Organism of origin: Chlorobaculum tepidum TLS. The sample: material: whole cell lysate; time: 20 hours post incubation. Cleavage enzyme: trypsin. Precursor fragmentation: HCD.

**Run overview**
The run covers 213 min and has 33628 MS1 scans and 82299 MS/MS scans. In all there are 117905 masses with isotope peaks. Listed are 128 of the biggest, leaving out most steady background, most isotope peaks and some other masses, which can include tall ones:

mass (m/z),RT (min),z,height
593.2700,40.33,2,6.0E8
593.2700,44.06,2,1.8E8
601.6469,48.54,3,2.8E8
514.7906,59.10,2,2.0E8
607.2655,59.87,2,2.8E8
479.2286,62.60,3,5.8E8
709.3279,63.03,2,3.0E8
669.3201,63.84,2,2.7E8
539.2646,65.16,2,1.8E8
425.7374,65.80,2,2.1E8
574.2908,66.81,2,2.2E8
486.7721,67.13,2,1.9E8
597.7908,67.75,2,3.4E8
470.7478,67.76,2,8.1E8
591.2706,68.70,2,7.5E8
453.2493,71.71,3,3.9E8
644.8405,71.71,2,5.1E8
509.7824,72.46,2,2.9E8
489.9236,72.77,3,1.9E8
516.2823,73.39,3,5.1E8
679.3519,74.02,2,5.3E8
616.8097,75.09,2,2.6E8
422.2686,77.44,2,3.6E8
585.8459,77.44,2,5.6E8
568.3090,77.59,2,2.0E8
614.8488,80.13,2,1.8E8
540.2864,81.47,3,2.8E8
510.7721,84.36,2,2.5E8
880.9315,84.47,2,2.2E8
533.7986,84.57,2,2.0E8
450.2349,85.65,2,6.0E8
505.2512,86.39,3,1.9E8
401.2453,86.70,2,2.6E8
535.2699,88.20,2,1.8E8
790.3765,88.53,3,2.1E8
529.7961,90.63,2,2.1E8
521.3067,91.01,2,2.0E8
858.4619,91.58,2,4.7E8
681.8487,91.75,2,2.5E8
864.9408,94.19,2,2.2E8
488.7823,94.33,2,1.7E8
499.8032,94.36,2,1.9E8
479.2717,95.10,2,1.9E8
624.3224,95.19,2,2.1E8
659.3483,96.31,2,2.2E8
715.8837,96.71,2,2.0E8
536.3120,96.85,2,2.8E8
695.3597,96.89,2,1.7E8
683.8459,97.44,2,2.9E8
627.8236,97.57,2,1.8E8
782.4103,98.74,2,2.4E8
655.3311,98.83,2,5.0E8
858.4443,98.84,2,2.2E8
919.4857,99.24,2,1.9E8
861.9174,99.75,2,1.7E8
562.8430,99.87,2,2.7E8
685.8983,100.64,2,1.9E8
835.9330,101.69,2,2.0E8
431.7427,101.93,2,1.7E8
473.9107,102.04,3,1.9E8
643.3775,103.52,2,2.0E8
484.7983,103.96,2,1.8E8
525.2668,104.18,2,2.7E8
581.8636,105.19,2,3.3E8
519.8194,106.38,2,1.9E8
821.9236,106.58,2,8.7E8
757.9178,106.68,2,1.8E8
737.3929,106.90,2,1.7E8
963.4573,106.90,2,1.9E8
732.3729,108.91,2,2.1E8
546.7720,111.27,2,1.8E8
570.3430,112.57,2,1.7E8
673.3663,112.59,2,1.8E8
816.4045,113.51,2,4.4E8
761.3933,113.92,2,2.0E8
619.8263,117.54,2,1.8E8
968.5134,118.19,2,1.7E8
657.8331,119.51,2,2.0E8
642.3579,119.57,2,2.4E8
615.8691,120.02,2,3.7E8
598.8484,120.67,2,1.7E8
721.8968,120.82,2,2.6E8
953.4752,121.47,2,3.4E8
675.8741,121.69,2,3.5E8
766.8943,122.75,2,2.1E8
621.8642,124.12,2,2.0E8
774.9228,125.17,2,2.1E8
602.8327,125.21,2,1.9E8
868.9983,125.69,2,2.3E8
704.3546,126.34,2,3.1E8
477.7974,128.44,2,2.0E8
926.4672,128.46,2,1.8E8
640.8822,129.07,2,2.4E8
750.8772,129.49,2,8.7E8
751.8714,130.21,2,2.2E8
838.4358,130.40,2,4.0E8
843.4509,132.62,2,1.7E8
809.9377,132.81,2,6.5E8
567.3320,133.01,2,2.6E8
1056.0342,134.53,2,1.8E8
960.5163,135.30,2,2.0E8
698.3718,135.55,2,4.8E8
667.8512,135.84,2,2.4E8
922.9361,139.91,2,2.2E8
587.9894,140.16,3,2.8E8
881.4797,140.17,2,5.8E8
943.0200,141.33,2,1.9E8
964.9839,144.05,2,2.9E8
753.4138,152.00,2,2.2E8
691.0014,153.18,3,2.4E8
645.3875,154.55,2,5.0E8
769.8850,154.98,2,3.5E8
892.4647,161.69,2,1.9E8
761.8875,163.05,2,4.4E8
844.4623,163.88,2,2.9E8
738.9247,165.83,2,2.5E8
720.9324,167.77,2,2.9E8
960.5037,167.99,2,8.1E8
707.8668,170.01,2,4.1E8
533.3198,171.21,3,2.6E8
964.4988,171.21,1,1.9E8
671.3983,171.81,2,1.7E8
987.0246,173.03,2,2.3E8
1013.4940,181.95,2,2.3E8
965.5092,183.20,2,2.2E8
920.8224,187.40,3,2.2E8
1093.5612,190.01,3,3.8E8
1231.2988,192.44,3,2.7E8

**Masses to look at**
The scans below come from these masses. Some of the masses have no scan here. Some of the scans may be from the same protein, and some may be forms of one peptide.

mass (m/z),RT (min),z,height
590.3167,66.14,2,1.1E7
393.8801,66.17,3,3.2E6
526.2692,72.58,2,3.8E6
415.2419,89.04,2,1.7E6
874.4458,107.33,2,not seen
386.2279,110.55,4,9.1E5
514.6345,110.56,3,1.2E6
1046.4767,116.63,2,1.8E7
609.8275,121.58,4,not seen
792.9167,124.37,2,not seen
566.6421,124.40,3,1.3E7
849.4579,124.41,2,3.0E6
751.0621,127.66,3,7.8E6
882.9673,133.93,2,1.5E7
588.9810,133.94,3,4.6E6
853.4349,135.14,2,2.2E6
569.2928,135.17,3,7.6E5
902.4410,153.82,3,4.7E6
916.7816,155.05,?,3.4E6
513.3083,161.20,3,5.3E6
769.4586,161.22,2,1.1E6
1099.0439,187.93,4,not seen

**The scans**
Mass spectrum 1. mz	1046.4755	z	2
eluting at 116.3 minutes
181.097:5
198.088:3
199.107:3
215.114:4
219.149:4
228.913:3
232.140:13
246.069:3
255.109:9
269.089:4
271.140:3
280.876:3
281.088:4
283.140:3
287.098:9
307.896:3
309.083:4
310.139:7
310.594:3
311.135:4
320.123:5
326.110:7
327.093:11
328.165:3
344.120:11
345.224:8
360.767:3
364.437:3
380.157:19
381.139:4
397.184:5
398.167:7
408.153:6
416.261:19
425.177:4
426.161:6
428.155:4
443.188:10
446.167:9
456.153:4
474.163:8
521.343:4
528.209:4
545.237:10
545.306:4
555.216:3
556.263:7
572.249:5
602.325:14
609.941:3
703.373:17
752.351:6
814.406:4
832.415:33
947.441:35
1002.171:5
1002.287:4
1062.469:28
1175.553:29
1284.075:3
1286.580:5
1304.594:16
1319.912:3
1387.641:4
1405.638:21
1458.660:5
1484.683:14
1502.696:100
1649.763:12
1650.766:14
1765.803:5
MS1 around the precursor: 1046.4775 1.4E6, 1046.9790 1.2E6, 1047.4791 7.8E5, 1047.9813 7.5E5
Suggested sequence: VGNGDFPTELDDETGEALGR
Est. probability: 0.99
From: Adenylosuccinate synthetase (purA, Q8KAK6)
Labelled peaks:
y14 1502.696
y9 947.441
y8 832.415
y11 1175.553
y10 1062.469
y13 1405.638
y4 416.261
y7 703.373
y12 1304.594
y15 M+1 1650.766
y14-H2O 1484.683
y6 602.325
y2 232.140
y15 1649.763
internal GNGD 344.120
b5 443.188
internal NGD 287.098
y3 345.224
internal PTELD 556.263
b5-NH3 426.161
y12-H2O 1286.580
internal PT-H2O 181.097
internal GDF 320.123
b6-H2O 572.249
b5-H2O 425.177
y2-NH3 215.114
y13-H2O 1387.641
y5 545.306
b4-NH3 311.135
y8-H2O 814.406
b3 271.140
b4 328.165
internal PT 199.107

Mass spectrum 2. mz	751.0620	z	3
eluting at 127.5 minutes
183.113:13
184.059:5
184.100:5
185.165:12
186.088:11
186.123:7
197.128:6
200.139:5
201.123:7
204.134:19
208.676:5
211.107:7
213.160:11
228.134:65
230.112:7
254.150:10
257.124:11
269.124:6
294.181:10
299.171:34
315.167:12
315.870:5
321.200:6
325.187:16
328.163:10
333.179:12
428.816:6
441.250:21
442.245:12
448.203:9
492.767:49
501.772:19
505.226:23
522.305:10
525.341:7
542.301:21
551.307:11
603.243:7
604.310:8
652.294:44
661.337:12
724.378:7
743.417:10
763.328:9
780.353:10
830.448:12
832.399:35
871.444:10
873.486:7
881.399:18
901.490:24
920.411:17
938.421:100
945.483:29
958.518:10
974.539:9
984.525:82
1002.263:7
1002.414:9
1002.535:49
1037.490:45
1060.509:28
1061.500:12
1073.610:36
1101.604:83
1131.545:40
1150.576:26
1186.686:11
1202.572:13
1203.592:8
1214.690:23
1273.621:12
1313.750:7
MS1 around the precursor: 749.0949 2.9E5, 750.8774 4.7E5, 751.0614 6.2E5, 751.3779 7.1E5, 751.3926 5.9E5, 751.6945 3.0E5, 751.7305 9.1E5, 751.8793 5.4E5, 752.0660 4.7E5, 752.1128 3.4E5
Suggested sequence: IFSRPAASATVLVGTQFGDEGK
Est. probability: 0.99
From: Adenylosuccinate synthetase (purA, Q8KAK6)
Labelled peaks:
y9 938.421
b11 1101.604
b10-H2O 984.525
b10 1002.535
b10-H2O 2+ 492.767
y10 1037.490
y6 652.294
a11 1073.610
y11 1150.576
b9 901.490
y5 505.226
b12 1214.690
b11-H2O 2+ 542.301
y2 204.134
b10 2+ 501.772
y8 881.399
y9-H2O 920.411
internal TV-H2O 183.113
y3-H2O 315.167
y3 333.179
internal VL-CO 185.165
b8 830.448
b9-H2O 2+ 442.245
internal VL 213.160
b11 2+ 551.307
a12 1186.686
y7 780.353
b7 743.417
a10 974.539
y7-NH3 763.328
y4 448.203
internal TQ 230.112
y2-H2O 186.123
internal TV 201.123
b13 1313.750

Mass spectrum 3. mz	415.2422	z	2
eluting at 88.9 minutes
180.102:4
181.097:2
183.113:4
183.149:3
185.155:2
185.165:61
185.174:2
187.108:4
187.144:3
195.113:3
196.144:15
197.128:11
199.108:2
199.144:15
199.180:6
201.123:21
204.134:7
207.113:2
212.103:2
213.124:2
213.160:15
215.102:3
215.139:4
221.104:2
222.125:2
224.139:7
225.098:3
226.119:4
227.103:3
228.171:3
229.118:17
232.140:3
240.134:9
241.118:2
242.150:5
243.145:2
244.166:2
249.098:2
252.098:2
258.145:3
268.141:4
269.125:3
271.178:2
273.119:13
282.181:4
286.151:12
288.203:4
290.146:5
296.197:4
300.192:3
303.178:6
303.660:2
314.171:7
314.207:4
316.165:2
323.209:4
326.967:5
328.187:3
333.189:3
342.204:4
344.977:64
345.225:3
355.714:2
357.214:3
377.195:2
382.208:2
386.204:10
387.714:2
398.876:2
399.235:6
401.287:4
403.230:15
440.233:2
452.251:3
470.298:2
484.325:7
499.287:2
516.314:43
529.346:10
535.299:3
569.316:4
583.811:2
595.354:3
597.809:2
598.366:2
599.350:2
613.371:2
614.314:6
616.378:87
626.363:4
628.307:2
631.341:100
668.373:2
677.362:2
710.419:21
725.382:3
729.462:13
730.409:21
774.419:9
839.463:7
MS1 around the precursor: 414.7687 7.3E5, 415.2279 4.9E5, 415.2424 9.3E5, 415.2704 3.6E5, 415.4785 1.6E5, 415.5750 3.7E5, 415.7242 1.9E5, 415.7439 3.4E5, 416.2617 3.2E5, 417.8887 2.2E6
Suggested sequence: VVDLLDR
Est. probability: 0.99
From: Adenylosuccinate synthetase (purA, Q8KAK6)
Labelled peaks:
y5 631.341
y4 516.314
y6 730.409
y3 403.230
b2 199.144
y2-NH3 273.119
y3-NH3 386.204
b3 314.171
y5-NH3 614.314
y2 290.146
internal DLL 342.204
internal VDL 328.187
y4-NH3 499.287
Apparently also in the isolation window: VLSIIQR, charge 2, m/z 414.77; its peaks: b2 213.160, b3 300.192, y2 303.178, y4 529.346, y5 616.378, y6 729.462

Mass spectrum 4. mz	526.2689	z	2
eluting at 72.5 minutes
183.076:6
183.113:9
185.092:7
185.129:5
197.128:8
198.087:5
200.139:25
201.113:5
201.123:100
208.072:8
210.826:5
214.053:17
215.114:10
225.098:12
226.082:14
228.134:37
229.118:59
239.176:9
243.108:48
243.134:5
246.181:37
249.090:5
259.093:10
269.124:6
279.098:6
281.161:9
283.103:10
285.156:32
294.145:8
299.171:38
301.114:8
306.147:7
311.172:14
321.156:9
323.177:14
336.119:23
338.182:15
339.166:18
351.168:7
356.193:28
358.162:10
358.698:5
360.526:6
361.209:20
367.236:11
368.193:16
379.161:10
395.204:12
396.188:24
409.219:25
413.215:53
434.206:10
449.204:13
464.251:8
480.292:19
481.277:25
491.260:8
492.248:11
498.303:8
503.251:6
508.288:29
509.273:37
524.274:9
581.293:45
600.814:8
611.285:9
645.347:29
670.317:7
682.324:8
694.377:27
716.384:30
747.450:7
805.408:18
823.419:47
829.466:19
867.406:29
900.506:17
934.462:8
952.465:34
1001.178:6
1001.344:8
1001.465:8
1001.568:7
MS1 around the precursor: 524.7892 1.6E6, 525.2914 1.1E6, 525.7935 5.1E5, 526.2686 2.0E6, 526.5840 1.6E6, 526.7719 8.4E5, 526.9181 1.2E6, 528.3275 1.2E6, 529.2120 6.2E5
Suggested sequence: VEELGYDVK
Est. probability: 0.99
From: Adenylosuccinate synthetase (purA, Q8KAK6)
Labelled peaks:
a2 201.123
b2 229.118
y7 823.419
y5 581.293
y2 246.181
y8 952.465
y6 694.377
internal GYD 336.119
y3 361.209
y7-H2O 805.408
internal LGYD 449.204
b3 358.162
y4 524.274
Apparently also in the isolation window: TM(ox)EGNEALAHVAYR, charge 3, m/z 526.58; its peaks: b2 249.090, y2 338.182, y3 409.219, y4 508.288, y5 645.347, y6 716.384, y7 829.466, y8 900.506

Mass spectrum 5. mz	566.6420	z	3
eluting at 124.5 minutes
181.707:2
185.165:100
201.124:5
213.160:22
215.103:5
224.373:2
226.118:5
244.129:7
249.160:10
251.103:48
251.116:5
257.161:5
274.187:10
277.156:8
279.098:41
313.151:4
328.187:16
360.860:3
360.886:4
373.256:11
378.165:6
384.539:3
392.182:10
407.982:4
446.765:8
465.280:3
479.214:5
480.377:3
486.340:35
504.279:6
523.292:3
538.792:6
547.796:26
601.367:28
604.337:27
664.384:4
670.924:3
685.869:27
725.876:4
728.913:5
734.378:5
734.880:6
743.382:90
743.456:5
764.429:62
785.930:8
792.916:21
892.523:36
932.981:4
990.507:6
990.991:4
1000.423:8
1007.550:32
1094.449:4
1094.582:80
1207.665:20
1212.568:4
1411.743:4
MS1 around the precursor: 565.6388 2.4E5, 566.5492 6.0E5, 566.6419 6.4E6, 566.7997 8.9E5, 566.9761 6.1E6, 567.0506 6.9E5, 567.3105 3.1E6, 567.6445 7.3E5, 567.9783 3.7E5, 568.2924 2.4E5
Suggested sequence: LVDYLSDKYDIVVR
Est. probability: 0.99
From: Adenylosuccinate synthetase (purA, Q8KAK6)
Labelled peaks:
a2 185.165
y12 2+ 743.382
y9 1094.582
y6 764.429
internal DY-CO 251.103
internal DY 279.098
y7 892.523
y4 486.340
y8 1007.550
y5 601.367
b5 604.337
y11 2+ 685.869
y9 2+ 547.796
b2 213.160
y13 2+ 792.916
y10 1207.665
b3 328.187
y3 373.256
internal YL-CO 249.160
y2 274.187
internal DYL 392.182
internal YL 277.156
y7 2+ 446.765
internal DK 244.129
y9-H2O 2+ 538.792
y12-H2O 2+ M+1 734.880
y8 2+ 504.279
internal VDY 378.165
y12-H2O 2+ 734.378
internal VD 215.103
internal LS 201.124
y2-NH3 257.161
internal DYLS 479.214
b10 1212.568

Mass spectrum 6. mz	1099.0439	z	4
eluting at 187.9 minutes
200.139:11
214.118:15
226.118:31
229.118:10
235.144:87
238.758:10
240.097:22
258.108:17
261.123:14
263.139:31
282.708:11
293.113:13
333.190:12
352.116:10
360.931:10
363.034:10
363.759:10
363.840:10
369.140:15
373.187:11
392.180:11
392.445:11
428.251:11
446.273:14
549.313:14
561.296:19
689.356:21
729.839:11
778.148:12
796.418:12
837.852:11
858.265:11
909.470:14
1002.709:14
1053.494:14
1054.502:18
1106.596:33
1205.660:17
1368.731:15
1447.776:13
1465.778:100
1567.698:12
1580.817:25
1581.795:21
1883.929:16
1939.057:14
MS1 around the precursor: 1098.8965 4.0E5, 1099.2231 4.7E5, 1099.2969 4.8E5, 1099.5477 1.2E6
Suggested sequence: VYEQEEIDVEAIIREYEEFDKAIDPYVTNTQLFLNR picked at isotope +1
Est. probability: 0.60
From: Adenylosuccinate synthetase (purA, Q8KAK6), if the peptide is right
Labelled peaks:
y12 1465.778
a2 235.144
y9 1106.596
b2 263.139
y13 1580.817
internal EQ-H2O 240.097
y10 1205.660
internal EQ 258.108
y11 1368.731
y4 549.313
internal PY 261.123
y12-H2O 1447.776
internal YE 293.113
internal KA 200.139
b3 392.180
internal DKAI 428.251
internal ID 229.118

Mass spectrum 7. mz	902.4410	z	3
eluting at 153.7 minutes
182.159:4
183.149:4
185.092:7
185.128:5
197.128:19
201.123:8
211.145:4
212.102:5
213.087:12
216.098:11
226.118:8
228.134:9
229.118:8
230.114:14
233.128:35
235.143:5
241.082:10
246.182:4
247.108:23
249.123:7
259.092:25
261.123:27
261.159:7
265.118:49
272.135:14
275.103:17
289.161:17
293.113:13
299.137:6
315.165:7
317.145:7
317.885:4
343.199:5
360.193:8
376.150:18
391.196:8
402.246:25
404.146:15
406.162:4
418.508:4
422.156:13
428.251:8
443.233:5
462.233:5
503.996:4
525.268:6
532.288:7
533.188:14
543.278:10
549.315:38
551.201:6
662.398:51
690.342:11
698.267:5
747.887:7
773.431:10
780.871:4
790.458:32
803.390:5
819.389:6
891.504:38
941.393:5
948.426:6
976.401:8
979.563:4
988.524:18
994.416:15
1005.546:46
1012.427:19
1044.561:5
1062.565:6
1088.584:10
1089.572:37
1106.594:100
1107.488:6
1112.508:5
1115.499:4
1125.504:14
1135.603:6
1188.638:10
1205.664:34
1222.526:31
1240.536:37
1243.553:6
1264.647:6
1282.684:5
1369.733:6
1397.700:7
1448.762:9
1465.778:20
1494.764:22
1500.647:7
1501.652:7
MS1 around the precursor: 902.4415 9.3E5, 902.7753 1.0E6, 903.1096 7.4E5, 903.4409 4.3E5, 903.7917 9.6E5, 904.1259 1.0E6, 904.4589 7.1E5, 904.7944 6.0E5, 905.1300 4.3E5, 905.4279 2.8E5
Suggested sequence: EYEEFDKAIDPYVTNTQLFLNR
Est. probability: 0.99
From: Adenylosuccinate synthetase (purA, Q8KAK6)
Labelled peaks:
y9 1106.594
y5 662.398
a2 265.118
y8 1005.546
y4 549.315
y7 891.504
y9-NH3 1089.572
b10 1240.536
internal PY-CO 233.128
y10 1205.664
y6 790.458
b10-H2O 1222.526
internal PY 261.123
y3 402.246
internal EE 259.092
y12 1465.778
b8 1012.427
y8-NH3 988.524
internal DPY 376.150
b2-H2O 275.103
y2 289.161
b8-H2O 994.416
b3-H2O 404.146
b4-H2O 533.188
b9 1125.504
internal TQ 230.114
y2-NH3 272.135
b3 422.156
b2 293.113
internal DP 213.087
internal TN 216.098
y9-H2O 1088.584
y6-NH3 773.431
internal EE-H2O 241.082
y10-NH3 1188.638
internal LN 228.134
y12-NH3 1448.762
internal VT 201.123
internal FDK 391.196
internal ID 229.118
internal DKAI 428.251
internal PYV 360.193
y4-NH3 532.288
internal TNT 317.145
internal DKA 315.165
b12 M+1 1501.652
b12 1500.647
internal DP-CO 185.092
internal LF 261.159
b4 551.201
internal TNT-H2O 299.137
b7 941.393
internal FDKA 462.233
internal TQ-H2O 212.102
internal TQL 343.199
internal AI 185.128
b5 698.267
internal EEF 406.162

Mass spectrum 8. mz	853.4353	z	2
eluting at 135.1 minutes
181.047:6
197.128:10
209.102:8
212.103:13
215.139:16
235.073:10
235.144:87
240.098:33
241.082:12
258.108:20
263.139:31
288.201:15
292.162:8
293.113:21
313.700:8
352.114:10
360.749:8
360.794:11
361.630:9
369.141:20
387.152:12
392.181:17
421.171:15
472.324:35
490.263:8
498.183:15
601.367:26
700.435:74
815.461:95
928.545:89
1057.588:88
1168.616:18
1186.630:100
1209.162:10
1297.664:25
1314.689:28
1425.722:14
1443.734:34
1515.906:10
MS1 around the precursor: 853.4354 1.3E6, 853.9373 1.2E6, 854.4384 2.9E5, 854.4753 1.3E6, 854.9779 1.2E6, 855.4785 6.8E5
Suggested sequence: VYEQEEIDVEAIIR
Est. probability: 0.99
From: Adenylosuccinate synthetase (purA, Q8KAK6)
Labelled peaks:
y10 1186.630
y7 815.461
y8 928.545
y9 1057.588
a2 235.144
y6 700.435
y4 472.324
y12 1443.734
internal EQ-H2O 240.098
b2 263.139
y11 1314.689
y5 601.367
y11-NH3 1297.664
internal YE 293.113
internal EQ 258.108
internal EQE-H2O 369.141
y10-H2O 1168.616
b3 392.181
internal YEQ 421.171
y2 288.201
y12-H2O 1425.722
internal EQE 387.152

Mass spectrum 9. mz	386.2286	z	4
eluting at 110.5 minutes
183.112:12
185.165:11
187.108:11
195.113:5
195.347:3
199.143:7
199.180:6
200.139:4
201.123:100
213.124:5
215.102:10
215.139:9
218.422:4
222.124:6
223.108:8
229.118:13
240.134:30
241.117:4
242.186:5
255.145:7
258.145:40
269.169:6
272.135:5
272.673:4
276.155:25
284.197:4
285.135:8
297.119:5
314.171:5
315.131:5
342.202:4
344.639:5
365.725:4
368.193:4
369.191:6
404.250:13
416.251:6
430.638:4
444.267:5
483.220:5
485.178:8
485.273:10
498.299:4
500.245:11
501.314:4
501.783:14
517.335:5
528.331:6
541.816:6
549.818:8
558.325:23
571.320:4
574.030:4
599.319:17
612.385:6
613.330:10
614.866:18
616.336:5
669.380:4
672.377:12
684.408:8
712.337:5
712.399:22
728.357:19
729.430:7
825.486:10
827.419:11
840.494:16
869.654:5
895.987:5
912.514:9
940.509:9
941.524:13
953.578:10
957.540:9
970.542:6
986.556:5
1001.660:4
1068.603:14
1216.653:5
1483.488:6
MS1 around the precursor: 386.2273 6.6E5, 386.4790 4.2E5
Suggested sequence: VVDLLDRDVLKEK
Est. probability: 0.99
From: Adenylosuccinate synthetase (purA, Q8KAK6)
Labelled peaks:
y2-H2O 258.145
y2 276.155
y9 2+ 558.325
y10 2+ 614.866
y8 2+ 501.783
y3 404.250
y11 2+ 672.377
internal LDRD 500.245
b2 199.143
y4 517.335
b3 314.171
y7 2+ 444.267
internal LLDR 498.299
internal DLL 342.202

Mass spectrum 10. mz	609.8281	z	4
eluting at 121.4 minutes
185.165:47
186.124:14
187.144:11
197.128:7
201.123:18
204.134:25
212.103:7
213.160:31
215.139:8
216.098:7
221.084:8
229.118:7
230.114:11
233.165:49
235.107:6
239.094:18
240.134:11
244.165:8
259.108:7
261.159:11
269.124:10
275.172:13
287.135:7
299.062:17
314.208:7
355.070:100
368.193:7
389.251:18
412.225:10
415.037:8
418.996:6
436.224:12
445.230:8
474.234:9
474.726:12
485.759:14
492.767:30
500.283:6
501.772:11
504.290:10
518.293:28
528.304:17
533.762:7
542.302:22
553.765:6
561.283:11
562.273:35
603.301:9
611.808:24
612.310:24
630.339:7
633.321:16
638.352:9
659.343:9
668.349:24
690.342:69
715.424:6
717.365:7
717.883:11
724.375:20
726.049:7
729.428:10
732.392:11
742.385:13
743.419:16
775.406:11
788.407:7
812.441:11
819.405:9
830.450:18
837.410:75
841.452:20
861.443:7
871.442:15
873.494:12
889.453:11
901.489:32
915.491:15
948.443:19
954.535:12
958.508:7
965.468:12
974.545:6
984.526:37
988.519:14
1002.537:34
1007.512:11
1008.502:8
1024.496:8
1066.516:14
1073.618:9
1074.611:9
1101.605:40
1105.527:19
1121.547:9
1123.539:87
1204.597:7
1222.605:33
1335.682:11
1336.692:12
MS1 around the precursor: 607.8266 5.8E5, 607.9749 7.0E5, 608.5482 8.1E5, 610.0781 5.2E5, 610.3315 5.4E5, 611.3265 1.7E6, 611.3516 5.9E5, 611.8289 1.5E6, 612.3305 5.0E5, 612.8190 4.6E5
Relative to scan 2, this peptide measures about 185.12 Da heavier. Shared peaks include that scan's b7, b8, b9, b10, b10 2+, b11 and y2. Shifted by that mass: scan 2's y3 to 518.293 (y5 here), y4 to 633.321 (y6 here), y5 to 690.342 (y7 here), y6 to 837.410 (y8 here), y7 to 965.468 (y9 here).
Suggested sequence: IFSRPAASATVLVGTQFGDEGKGK
Est. probability: 0.99
From: Adenylosuccinate synthetase (purA, Q8KAK6)
Labelled peaks:
y11 1123.539
y8 837.410
y7 690.342
a2 233.165
internal VL-CO 185.165
b11 1101.605
b10-H2O 984.526
y11 2+ 562.273
b10 1002.537
y12 1222.605
b9 901.489
internal VL 213.160
b10-H2O 2+ 492.767
y5 518.293
y2 204.134
y13 2+ 668.349
y12 2+ M+1 612.310
y12 2+ 611.808
b11-H2O 2+ 542.302
y9-NH3 948.443
y11-H2O 1105.527
y4 389.251
internal TV 201.123
b8 830.450
b7 743.419
y6 633.321
y10 1066.516
y2-H2O 186.124
y9 965.468
y13 M+1 1336.692
y9-NH3 2+ 474.726
a9 873.494
y14 2+ 717.883
y13 1335.682
b2 261.159
internal PAA 240.134
internal TQ 230.114
b8-H2O 812.441
b10 2+ 501.772
internal GTQ-H2O 269.124
b4 504.290
y9-H2O 2+ 474.234
y8-H2O 819.405
y13-H2O 2+ 659.343
y22 3+ 726.049
internal TQ-H2O 212.103
y12-H2O 1204.597
internal GTQ 287.135
y10 2+ 533.762
internal TVL 314.208
y5-H2O 500.283
a7 715.424
a10 974.545
internal FS 235.107

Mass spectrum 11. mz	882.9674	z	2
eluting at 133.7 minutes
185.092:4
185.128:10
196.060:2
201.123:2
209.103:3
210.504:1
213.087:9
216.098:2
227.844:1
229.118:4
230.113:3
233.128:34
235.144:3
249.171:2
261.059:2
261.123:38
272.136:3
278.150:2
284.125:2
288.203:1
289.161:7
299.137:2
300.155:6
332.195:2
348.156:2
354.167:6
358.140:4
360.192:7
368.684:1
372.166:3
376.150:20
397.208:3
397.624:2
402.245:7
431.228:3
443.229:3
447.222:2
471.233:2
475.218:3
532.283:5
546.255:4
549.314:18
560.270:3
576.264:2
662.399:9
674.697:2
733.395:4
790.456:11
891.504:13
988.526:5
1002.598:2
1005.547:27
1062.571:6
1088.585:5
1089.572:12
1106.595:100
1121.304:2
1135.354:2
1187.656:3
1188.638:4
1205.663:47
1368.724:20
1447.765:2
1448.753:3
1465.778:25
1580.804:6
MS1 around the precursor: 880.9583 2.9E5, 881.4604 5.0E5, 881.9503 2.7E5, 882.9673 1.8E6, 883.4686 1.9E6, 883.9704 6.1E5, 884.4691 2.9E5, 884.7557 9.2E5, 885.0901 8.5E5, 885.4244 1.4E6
Compared with scan 7, the neutral mass is about 940.38 Da lighter. The peaks in common include scan 7's y4, y5, y6, y7, y8, y9, y10 and y12. Shifted by that mass: scan 7's b9 to 185.128 (b2 here), b10 to 300.155 (b3 here), b12 to 560.270 (b5 here).
Suggested sequence: AIDPYVTNTQLFLNR
Est. probability: 0.99
From: Adenylosuccinate synthetase (purA, Q8KAK6)
Labelled peaks:
y9 1106.595
y10 1205.663
internal PY 261.123
internal PY-CO 233.128
y8 1005.547
y12 1465.778
y11 1368.724
internal DPY 376.150
y4 549.314
y7 891.504
y9-NH3 1089.572
y6 790.456
b2 185.128
y5 662.399
internal DP 213.087
internal PYV 360.192
y2 289.161
y3 402.245
b3 300.155
y13 1580.804
y9-H2O 1088.585
y8-NH3 988.526
y4-NH3 532.283
internal DP-CO 185.092
internal ID 229.118
y10-NH3 1188.638
y12 2+ 733.395
b4 397.208
b5 560.270
internal DPYV 475.218
y10-H2O 1187.656
y2-NH3 272.136
internal TQ 230.113
y12-NH3 1448.753
internal TN 216.098
y12-H2O 1447.765
internal VT 201.123

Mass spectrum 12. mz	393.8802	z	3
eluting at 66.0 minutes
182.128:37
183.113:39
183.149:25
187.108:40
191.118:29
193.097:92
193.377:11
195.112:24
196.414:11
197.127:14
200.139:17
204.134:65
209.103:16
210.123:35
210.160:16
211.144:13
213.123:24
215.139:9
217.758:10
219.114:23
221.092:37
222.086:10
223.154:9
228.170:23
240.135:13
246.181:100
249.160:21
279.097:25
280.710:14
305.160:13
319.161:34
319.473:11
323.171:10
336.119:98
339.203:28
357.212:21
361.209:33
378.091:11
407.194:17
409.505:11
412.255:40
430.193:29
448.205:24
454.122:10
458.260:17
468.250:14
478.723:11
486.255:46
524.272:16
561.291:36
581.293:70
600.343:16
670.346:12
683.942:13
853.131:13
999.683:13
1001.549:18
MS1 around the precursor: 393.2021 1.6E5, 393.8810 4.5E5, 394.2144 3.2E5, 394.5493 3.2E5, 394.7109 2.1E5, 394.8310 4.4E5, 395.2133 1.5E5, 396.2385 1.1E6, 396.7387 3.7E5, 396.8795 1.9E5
Relative to scan 4, the neutral mass is about 128.10 Da heavier. The peaks in common include scan 4's y2, y3, y4 and y5. Moved by the same mass: scan 4's b2 to 357.212 (b3 here), b3 to 486.255 (b4 here).
Suggested sequence: KVEELGYDVK
Est. probability: 0.99
From: Adenylosuccinate synthetase (purA, Q8KAK6)
Labelled peaks:
y2 246.181
internal GYD 336.119
y5 581.293
b4 486.255
y3 361.209
b3-H2O 339.203
b2 228.170
b3 357.212
a4 458.260
b2-H2O 210.160
y4 524.272
b4-H2O 468.250
b2-NH3 211.144

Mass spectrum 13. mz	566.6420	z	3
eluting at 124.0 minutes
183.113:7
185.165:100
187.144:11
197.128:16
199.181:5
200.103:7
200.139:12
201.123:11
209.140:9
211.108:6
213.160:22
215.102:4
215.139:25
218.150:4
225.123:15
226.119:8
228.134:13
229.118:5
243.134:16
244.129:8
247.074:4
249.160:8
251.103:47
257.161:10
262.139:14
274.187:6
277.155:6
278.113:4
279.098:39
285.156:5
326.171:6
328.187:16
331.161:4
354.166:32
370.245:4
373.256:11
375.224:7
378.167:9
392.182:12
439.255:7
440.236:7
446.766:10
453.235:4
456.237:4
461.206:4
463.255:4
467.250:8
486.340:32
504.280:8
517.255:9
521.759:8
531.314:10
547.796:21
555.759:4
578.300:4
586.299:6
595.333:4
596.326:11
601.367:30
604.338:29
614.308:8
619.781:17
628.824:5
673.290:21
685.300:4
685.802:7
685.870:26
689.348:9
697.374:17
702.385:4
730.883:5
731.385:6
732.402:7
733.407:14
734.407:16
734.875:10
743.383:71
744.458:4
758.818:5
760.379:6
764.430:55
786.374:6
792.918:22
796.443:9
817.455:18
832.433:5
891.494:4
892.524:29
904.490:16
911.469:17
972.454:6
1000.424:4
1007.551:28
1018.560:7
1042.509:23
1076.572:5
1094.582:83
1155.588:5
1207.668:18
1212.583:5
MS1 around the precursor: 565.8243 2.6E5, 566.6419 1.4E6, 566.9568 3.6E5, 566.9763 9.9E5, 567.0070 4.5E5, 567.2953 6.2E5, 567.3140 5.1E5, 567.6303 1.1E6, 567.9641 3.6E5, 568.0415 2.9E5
The same precursor as scan 5. Recurring here: that scan's y8, y8 2+, y9, y9 2+, y10, y11 2+, y12 2+ and y13 2+.
Suggested sequence: LVDYLSDKYDIVVR
Est. probability: 0.99
From: Adenylosuccinate synthetase (purA, Q8KAK6)
Labelled peaks:
a2 185.165
y9 1094.582
y12 2+ 743.383
y6 764.430
internal DY-CO 251.103
internal DY 279.098
y4 486.340
y5 601.367
y7 892.524
b5 604.338
y8 1007.551
y11 2+ 685.870
b2 213.160
y13 2+ 792.918
y9 2+ 547.796
y10 1207.668
b3 328.187
internal DYL 392.182
y3 373.256
internal LS 201.123
y7 2+ 446.766
y12-NH3 2+ 734.875
y2-NH3 257.161
internal VDY 378.167
internal DK 244.129
internal YL-CO 249.160
y8 2+ 504.280
internal LS-H2O 183.113
y2 274.187
internal YL 277.155
b10 1212.583
internal DI 229.118
y9-H2O 1076.572
y10-H2O 2+ 595.333
internal SDK 331.161
internal VD 215.102
Apparently also in the isolation window: ELAQTIMDVTGVHQR, charge 3, m/z 566.63; its peaks: b2 243.134, y3 440.236, y5 596.326, y6 697.374, y7 796.443, y8 911.469, y9 1042.509, y10 1155.588

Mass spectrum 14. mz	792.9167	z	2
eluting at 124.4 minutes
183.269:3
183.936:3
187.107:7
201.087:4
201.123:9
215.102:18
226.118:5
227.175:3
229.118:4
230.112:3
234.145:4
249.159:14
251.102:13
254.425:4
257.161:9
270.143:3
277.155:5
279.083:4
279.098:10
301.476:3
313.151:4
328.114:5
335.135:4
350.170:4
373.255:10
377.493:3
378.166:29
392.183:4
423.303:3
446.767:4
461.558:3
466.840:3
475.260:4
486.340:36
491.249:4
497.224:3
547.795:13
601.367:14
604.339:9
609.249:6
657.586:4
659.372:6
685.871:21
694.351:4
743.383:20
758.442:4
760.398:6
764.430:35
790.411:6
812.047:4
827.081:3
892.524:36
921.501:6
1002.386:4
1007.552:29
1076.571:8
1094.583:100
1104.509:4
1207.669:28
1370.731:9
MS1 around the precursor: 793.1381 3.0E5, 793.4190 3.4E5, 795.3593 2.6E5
Relative to scan 5, this peptide measures about 113.09 Da lighter. The peaks in common include scan 5's y7, y7 2+, y8, y9, y9 2+, y10, y11 2+ and y12 2+. Shifted by that mass: scan 5's b3 to 215.102 (b2 here), b5 to 491.249 (b4 here).
Suggested sequence: VDYLSDKYDIVVR
Est. probability: 0.99
From: Adenylosuccinate synthetase (purA, Q8KAK6)
Labelled peaks:
y9 1094.583
y4 486.340
y7 892.524
y6 764.430
y8 1007.552
b3 378.166
y10 1207.669
y11 2+ 685.871
y12 2+ 743.383
b2 215.102
internal YL-CO 249.159
y5 601.367
y9 2+ 547.795
internal DY-CO 251.102
internal DY 279.098
y3 373.255
y11 1370.731
y10 2+ 604.339
internal LS 201.123
y2-NH3 257.161
y9-H2O 1076.571
a2 187.107
internal YL 277.155
internal DYL 392.183
b4 491.249
a3 350.170
y7 2+ 446.767
internal DI 229.118

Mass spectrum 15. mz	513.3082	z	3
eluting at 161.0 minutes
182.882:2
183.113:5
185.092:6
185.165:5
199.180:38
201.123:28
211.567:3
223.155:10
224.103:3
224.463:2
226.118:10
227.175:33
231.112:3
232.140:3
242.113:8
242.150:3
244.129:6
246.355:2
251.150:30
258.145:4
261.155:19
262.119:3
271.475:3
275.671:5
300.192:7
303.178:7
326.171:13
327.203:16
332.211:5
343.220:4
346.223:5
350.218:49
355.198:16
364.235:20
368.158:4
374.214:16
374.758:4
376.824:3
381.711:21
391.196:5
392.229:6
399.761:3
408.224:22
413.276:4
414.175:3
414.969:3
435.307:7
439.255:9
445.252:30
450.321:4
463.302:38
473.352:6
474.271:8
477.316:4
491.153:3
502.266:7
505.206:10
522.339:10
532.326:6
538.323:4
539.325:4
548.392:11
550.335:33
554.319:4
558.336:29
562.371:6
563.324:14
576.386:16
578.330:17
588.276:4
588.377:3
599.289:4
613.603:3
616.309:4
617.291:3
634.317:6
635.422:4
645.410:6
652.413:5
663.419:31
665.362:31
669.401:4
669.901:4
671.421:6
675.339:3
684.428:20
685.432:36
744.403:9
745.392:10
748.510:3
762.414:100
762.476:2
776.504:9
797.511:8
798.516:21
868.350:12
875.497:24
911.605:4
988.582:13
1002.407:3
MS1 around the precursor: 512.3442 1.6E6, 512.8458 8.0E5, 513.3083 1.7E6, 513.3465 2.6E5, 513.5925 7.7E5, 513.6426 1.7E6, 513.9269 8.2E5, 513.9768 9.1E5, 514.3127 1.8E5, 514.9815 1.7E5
Suggested sequence: TVVLHLIPSGIFNK
Est. probability: 0.99
From: Adenylosuccinate synthetase (purA, Q8KAK6)
Labelled peaks:
y7 762.414
internal VLH 350.218
internal VLHL 463.302
b5 550.335
b6 663.419
y6 665.362
b2 201.123
y8 875.497
y3 408.224
y7 2+ 381.711
internal LHL 364.235
y2 261.155
y5 578.330
internal IPSG 355.198
y10 2+ 563.324
y9 988.582
a5 522.339
y7-NH3 745.392
y7-H2O 744.403
b7 776.504
internal PSG 242.113
b3 300.192
internal PSGIF 502.266
b6-H2O 645.410
y2-NH3 244.129
b5-H2O 532.326
b6 2+ 332.211
y3-NH3 391.196
b5 2+ 275.671
b2-H2O 183.113
b4 413.276
internal PSGIFN 616.309
a6 635.422
y12 2+ M+1 669.901
internal SGI 258.145
y12 2+ 669.401
internal LHLI 477.316
y10-H2O 2+ 554.319
a7 748.510
internal PSG-H2O 224.103

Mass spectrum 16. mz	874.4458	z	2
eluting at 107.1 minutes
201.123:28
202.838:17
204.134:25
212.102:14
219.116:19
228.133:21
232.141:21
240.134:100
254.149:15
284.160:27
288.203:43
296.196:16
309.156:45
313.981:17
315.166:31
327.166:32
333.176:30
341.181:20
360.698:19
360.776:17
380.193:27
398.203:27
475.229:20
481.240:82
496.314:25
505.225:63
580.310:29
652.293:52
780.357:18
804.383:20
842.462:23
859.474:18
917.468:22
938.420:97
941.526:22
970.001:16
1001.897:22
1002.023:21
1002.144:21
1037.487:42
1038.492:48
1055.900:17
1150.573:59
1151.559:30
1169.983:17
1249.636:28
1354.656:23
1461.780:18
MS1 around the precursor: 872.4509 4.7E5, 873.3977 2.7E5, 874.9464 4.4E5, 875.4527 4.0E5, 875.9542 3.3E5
Relative to scan 2, the neutral mass is about 503.29 Da lighter. Recurring here: scan 2's y2, y3, y5, y6, y7, y9, y10 and y11. Moved by the same mass: scan 2's b7 to 240.134 (b3 here), b8 to 327.166 (b4 here), b9 to 398.203 (b5 here).
Suggested sequence: PAASATVLVGTQFGDEGK
Est. probability: 0.99
From: Adenylosuccinate synthetase (purA, Q8KAK6)
Labelled peaks:
b3 240.134
y9 938.420
b6-H2O 481.240
y5 505.225
y11 1150.573
y6 652.293
y10 M+1 1038.492
b4-H2O 309.156
y10 1037.487
b4 327.166
y3-H2O 315.166
y3 333.176
b7-H2O 580.310
y12 1249.636
internal TV 201.123
b5-H2O 380.193
b5 398.203
y2 204.134
y7 780.357

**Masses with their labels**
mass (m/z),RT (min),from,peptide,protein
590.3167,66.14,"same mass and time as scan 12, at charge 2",KVEELGYDVK,purA
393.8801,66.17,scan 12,KVEELGYDVK,purA
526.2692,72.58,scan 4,VEELGYDVK,purA
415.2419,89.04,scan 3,VVDLLDR,purA
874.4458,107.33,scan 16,PAASATVLVGTQFGDEGK,purA
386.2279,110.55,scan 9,VVDLLDRDVLKEK,purA
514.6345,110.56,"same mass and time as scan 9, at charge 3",VVDLLDRDVLKEK,purA
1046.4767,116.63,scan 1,VGNGDFPTELDDETGEALGR,purA
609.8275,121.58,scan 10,IFSRPAASATVLVGTQFGDEGKGK,purA
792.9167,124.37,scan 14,VDYLSDKYDIVVR,purA
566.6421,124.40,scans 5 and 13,LVDYLSDKYDIVVR,purA
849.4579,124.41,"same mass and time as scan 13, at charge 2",LVDYLSDKYDIVVR,purA
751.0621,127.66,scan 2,IFSRPAASATVLVGTQFGDEGK,purA
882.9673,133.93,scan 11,AIDPYVTNTQLFLNR,purA
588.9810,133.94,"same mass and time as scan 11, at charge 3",AIDPYVTNTQLFLNR,purA
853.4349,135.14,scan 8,VYEQEEIDVEAIIR,purA
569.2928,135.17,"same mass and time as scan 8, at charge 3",VYEQEEIDVEAIIR,purA
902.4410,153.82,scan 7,EYEEFDKAIDPYVTNTQLFLNR,purA
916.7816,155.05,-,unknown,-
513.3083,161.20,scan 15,TVVLHLIPSGIFNK,purA
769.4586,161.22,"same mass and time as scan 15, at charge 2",TVVLHLIPSGIFNK,purA
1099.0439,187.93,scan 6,VYEQEEIDVEAIIREYEEFDKAIDPYVTNTQLFLNR picked at isotope +1 (uncertain),"purA, if the peptide is right"

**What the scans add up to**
- Scans 1, 2, 3, 4, 5, 7, 8, 9, 10, 11, 12, 13, 14, 15 and 16: 14 peptides of Adenylosuccinate synthetase (purA, Q8KAK6). These scans cover residues 5-42, 59-72, 95-104, 159-171, 186-221 and 284-303 of its 435 residues. Scan 6 may belong here too.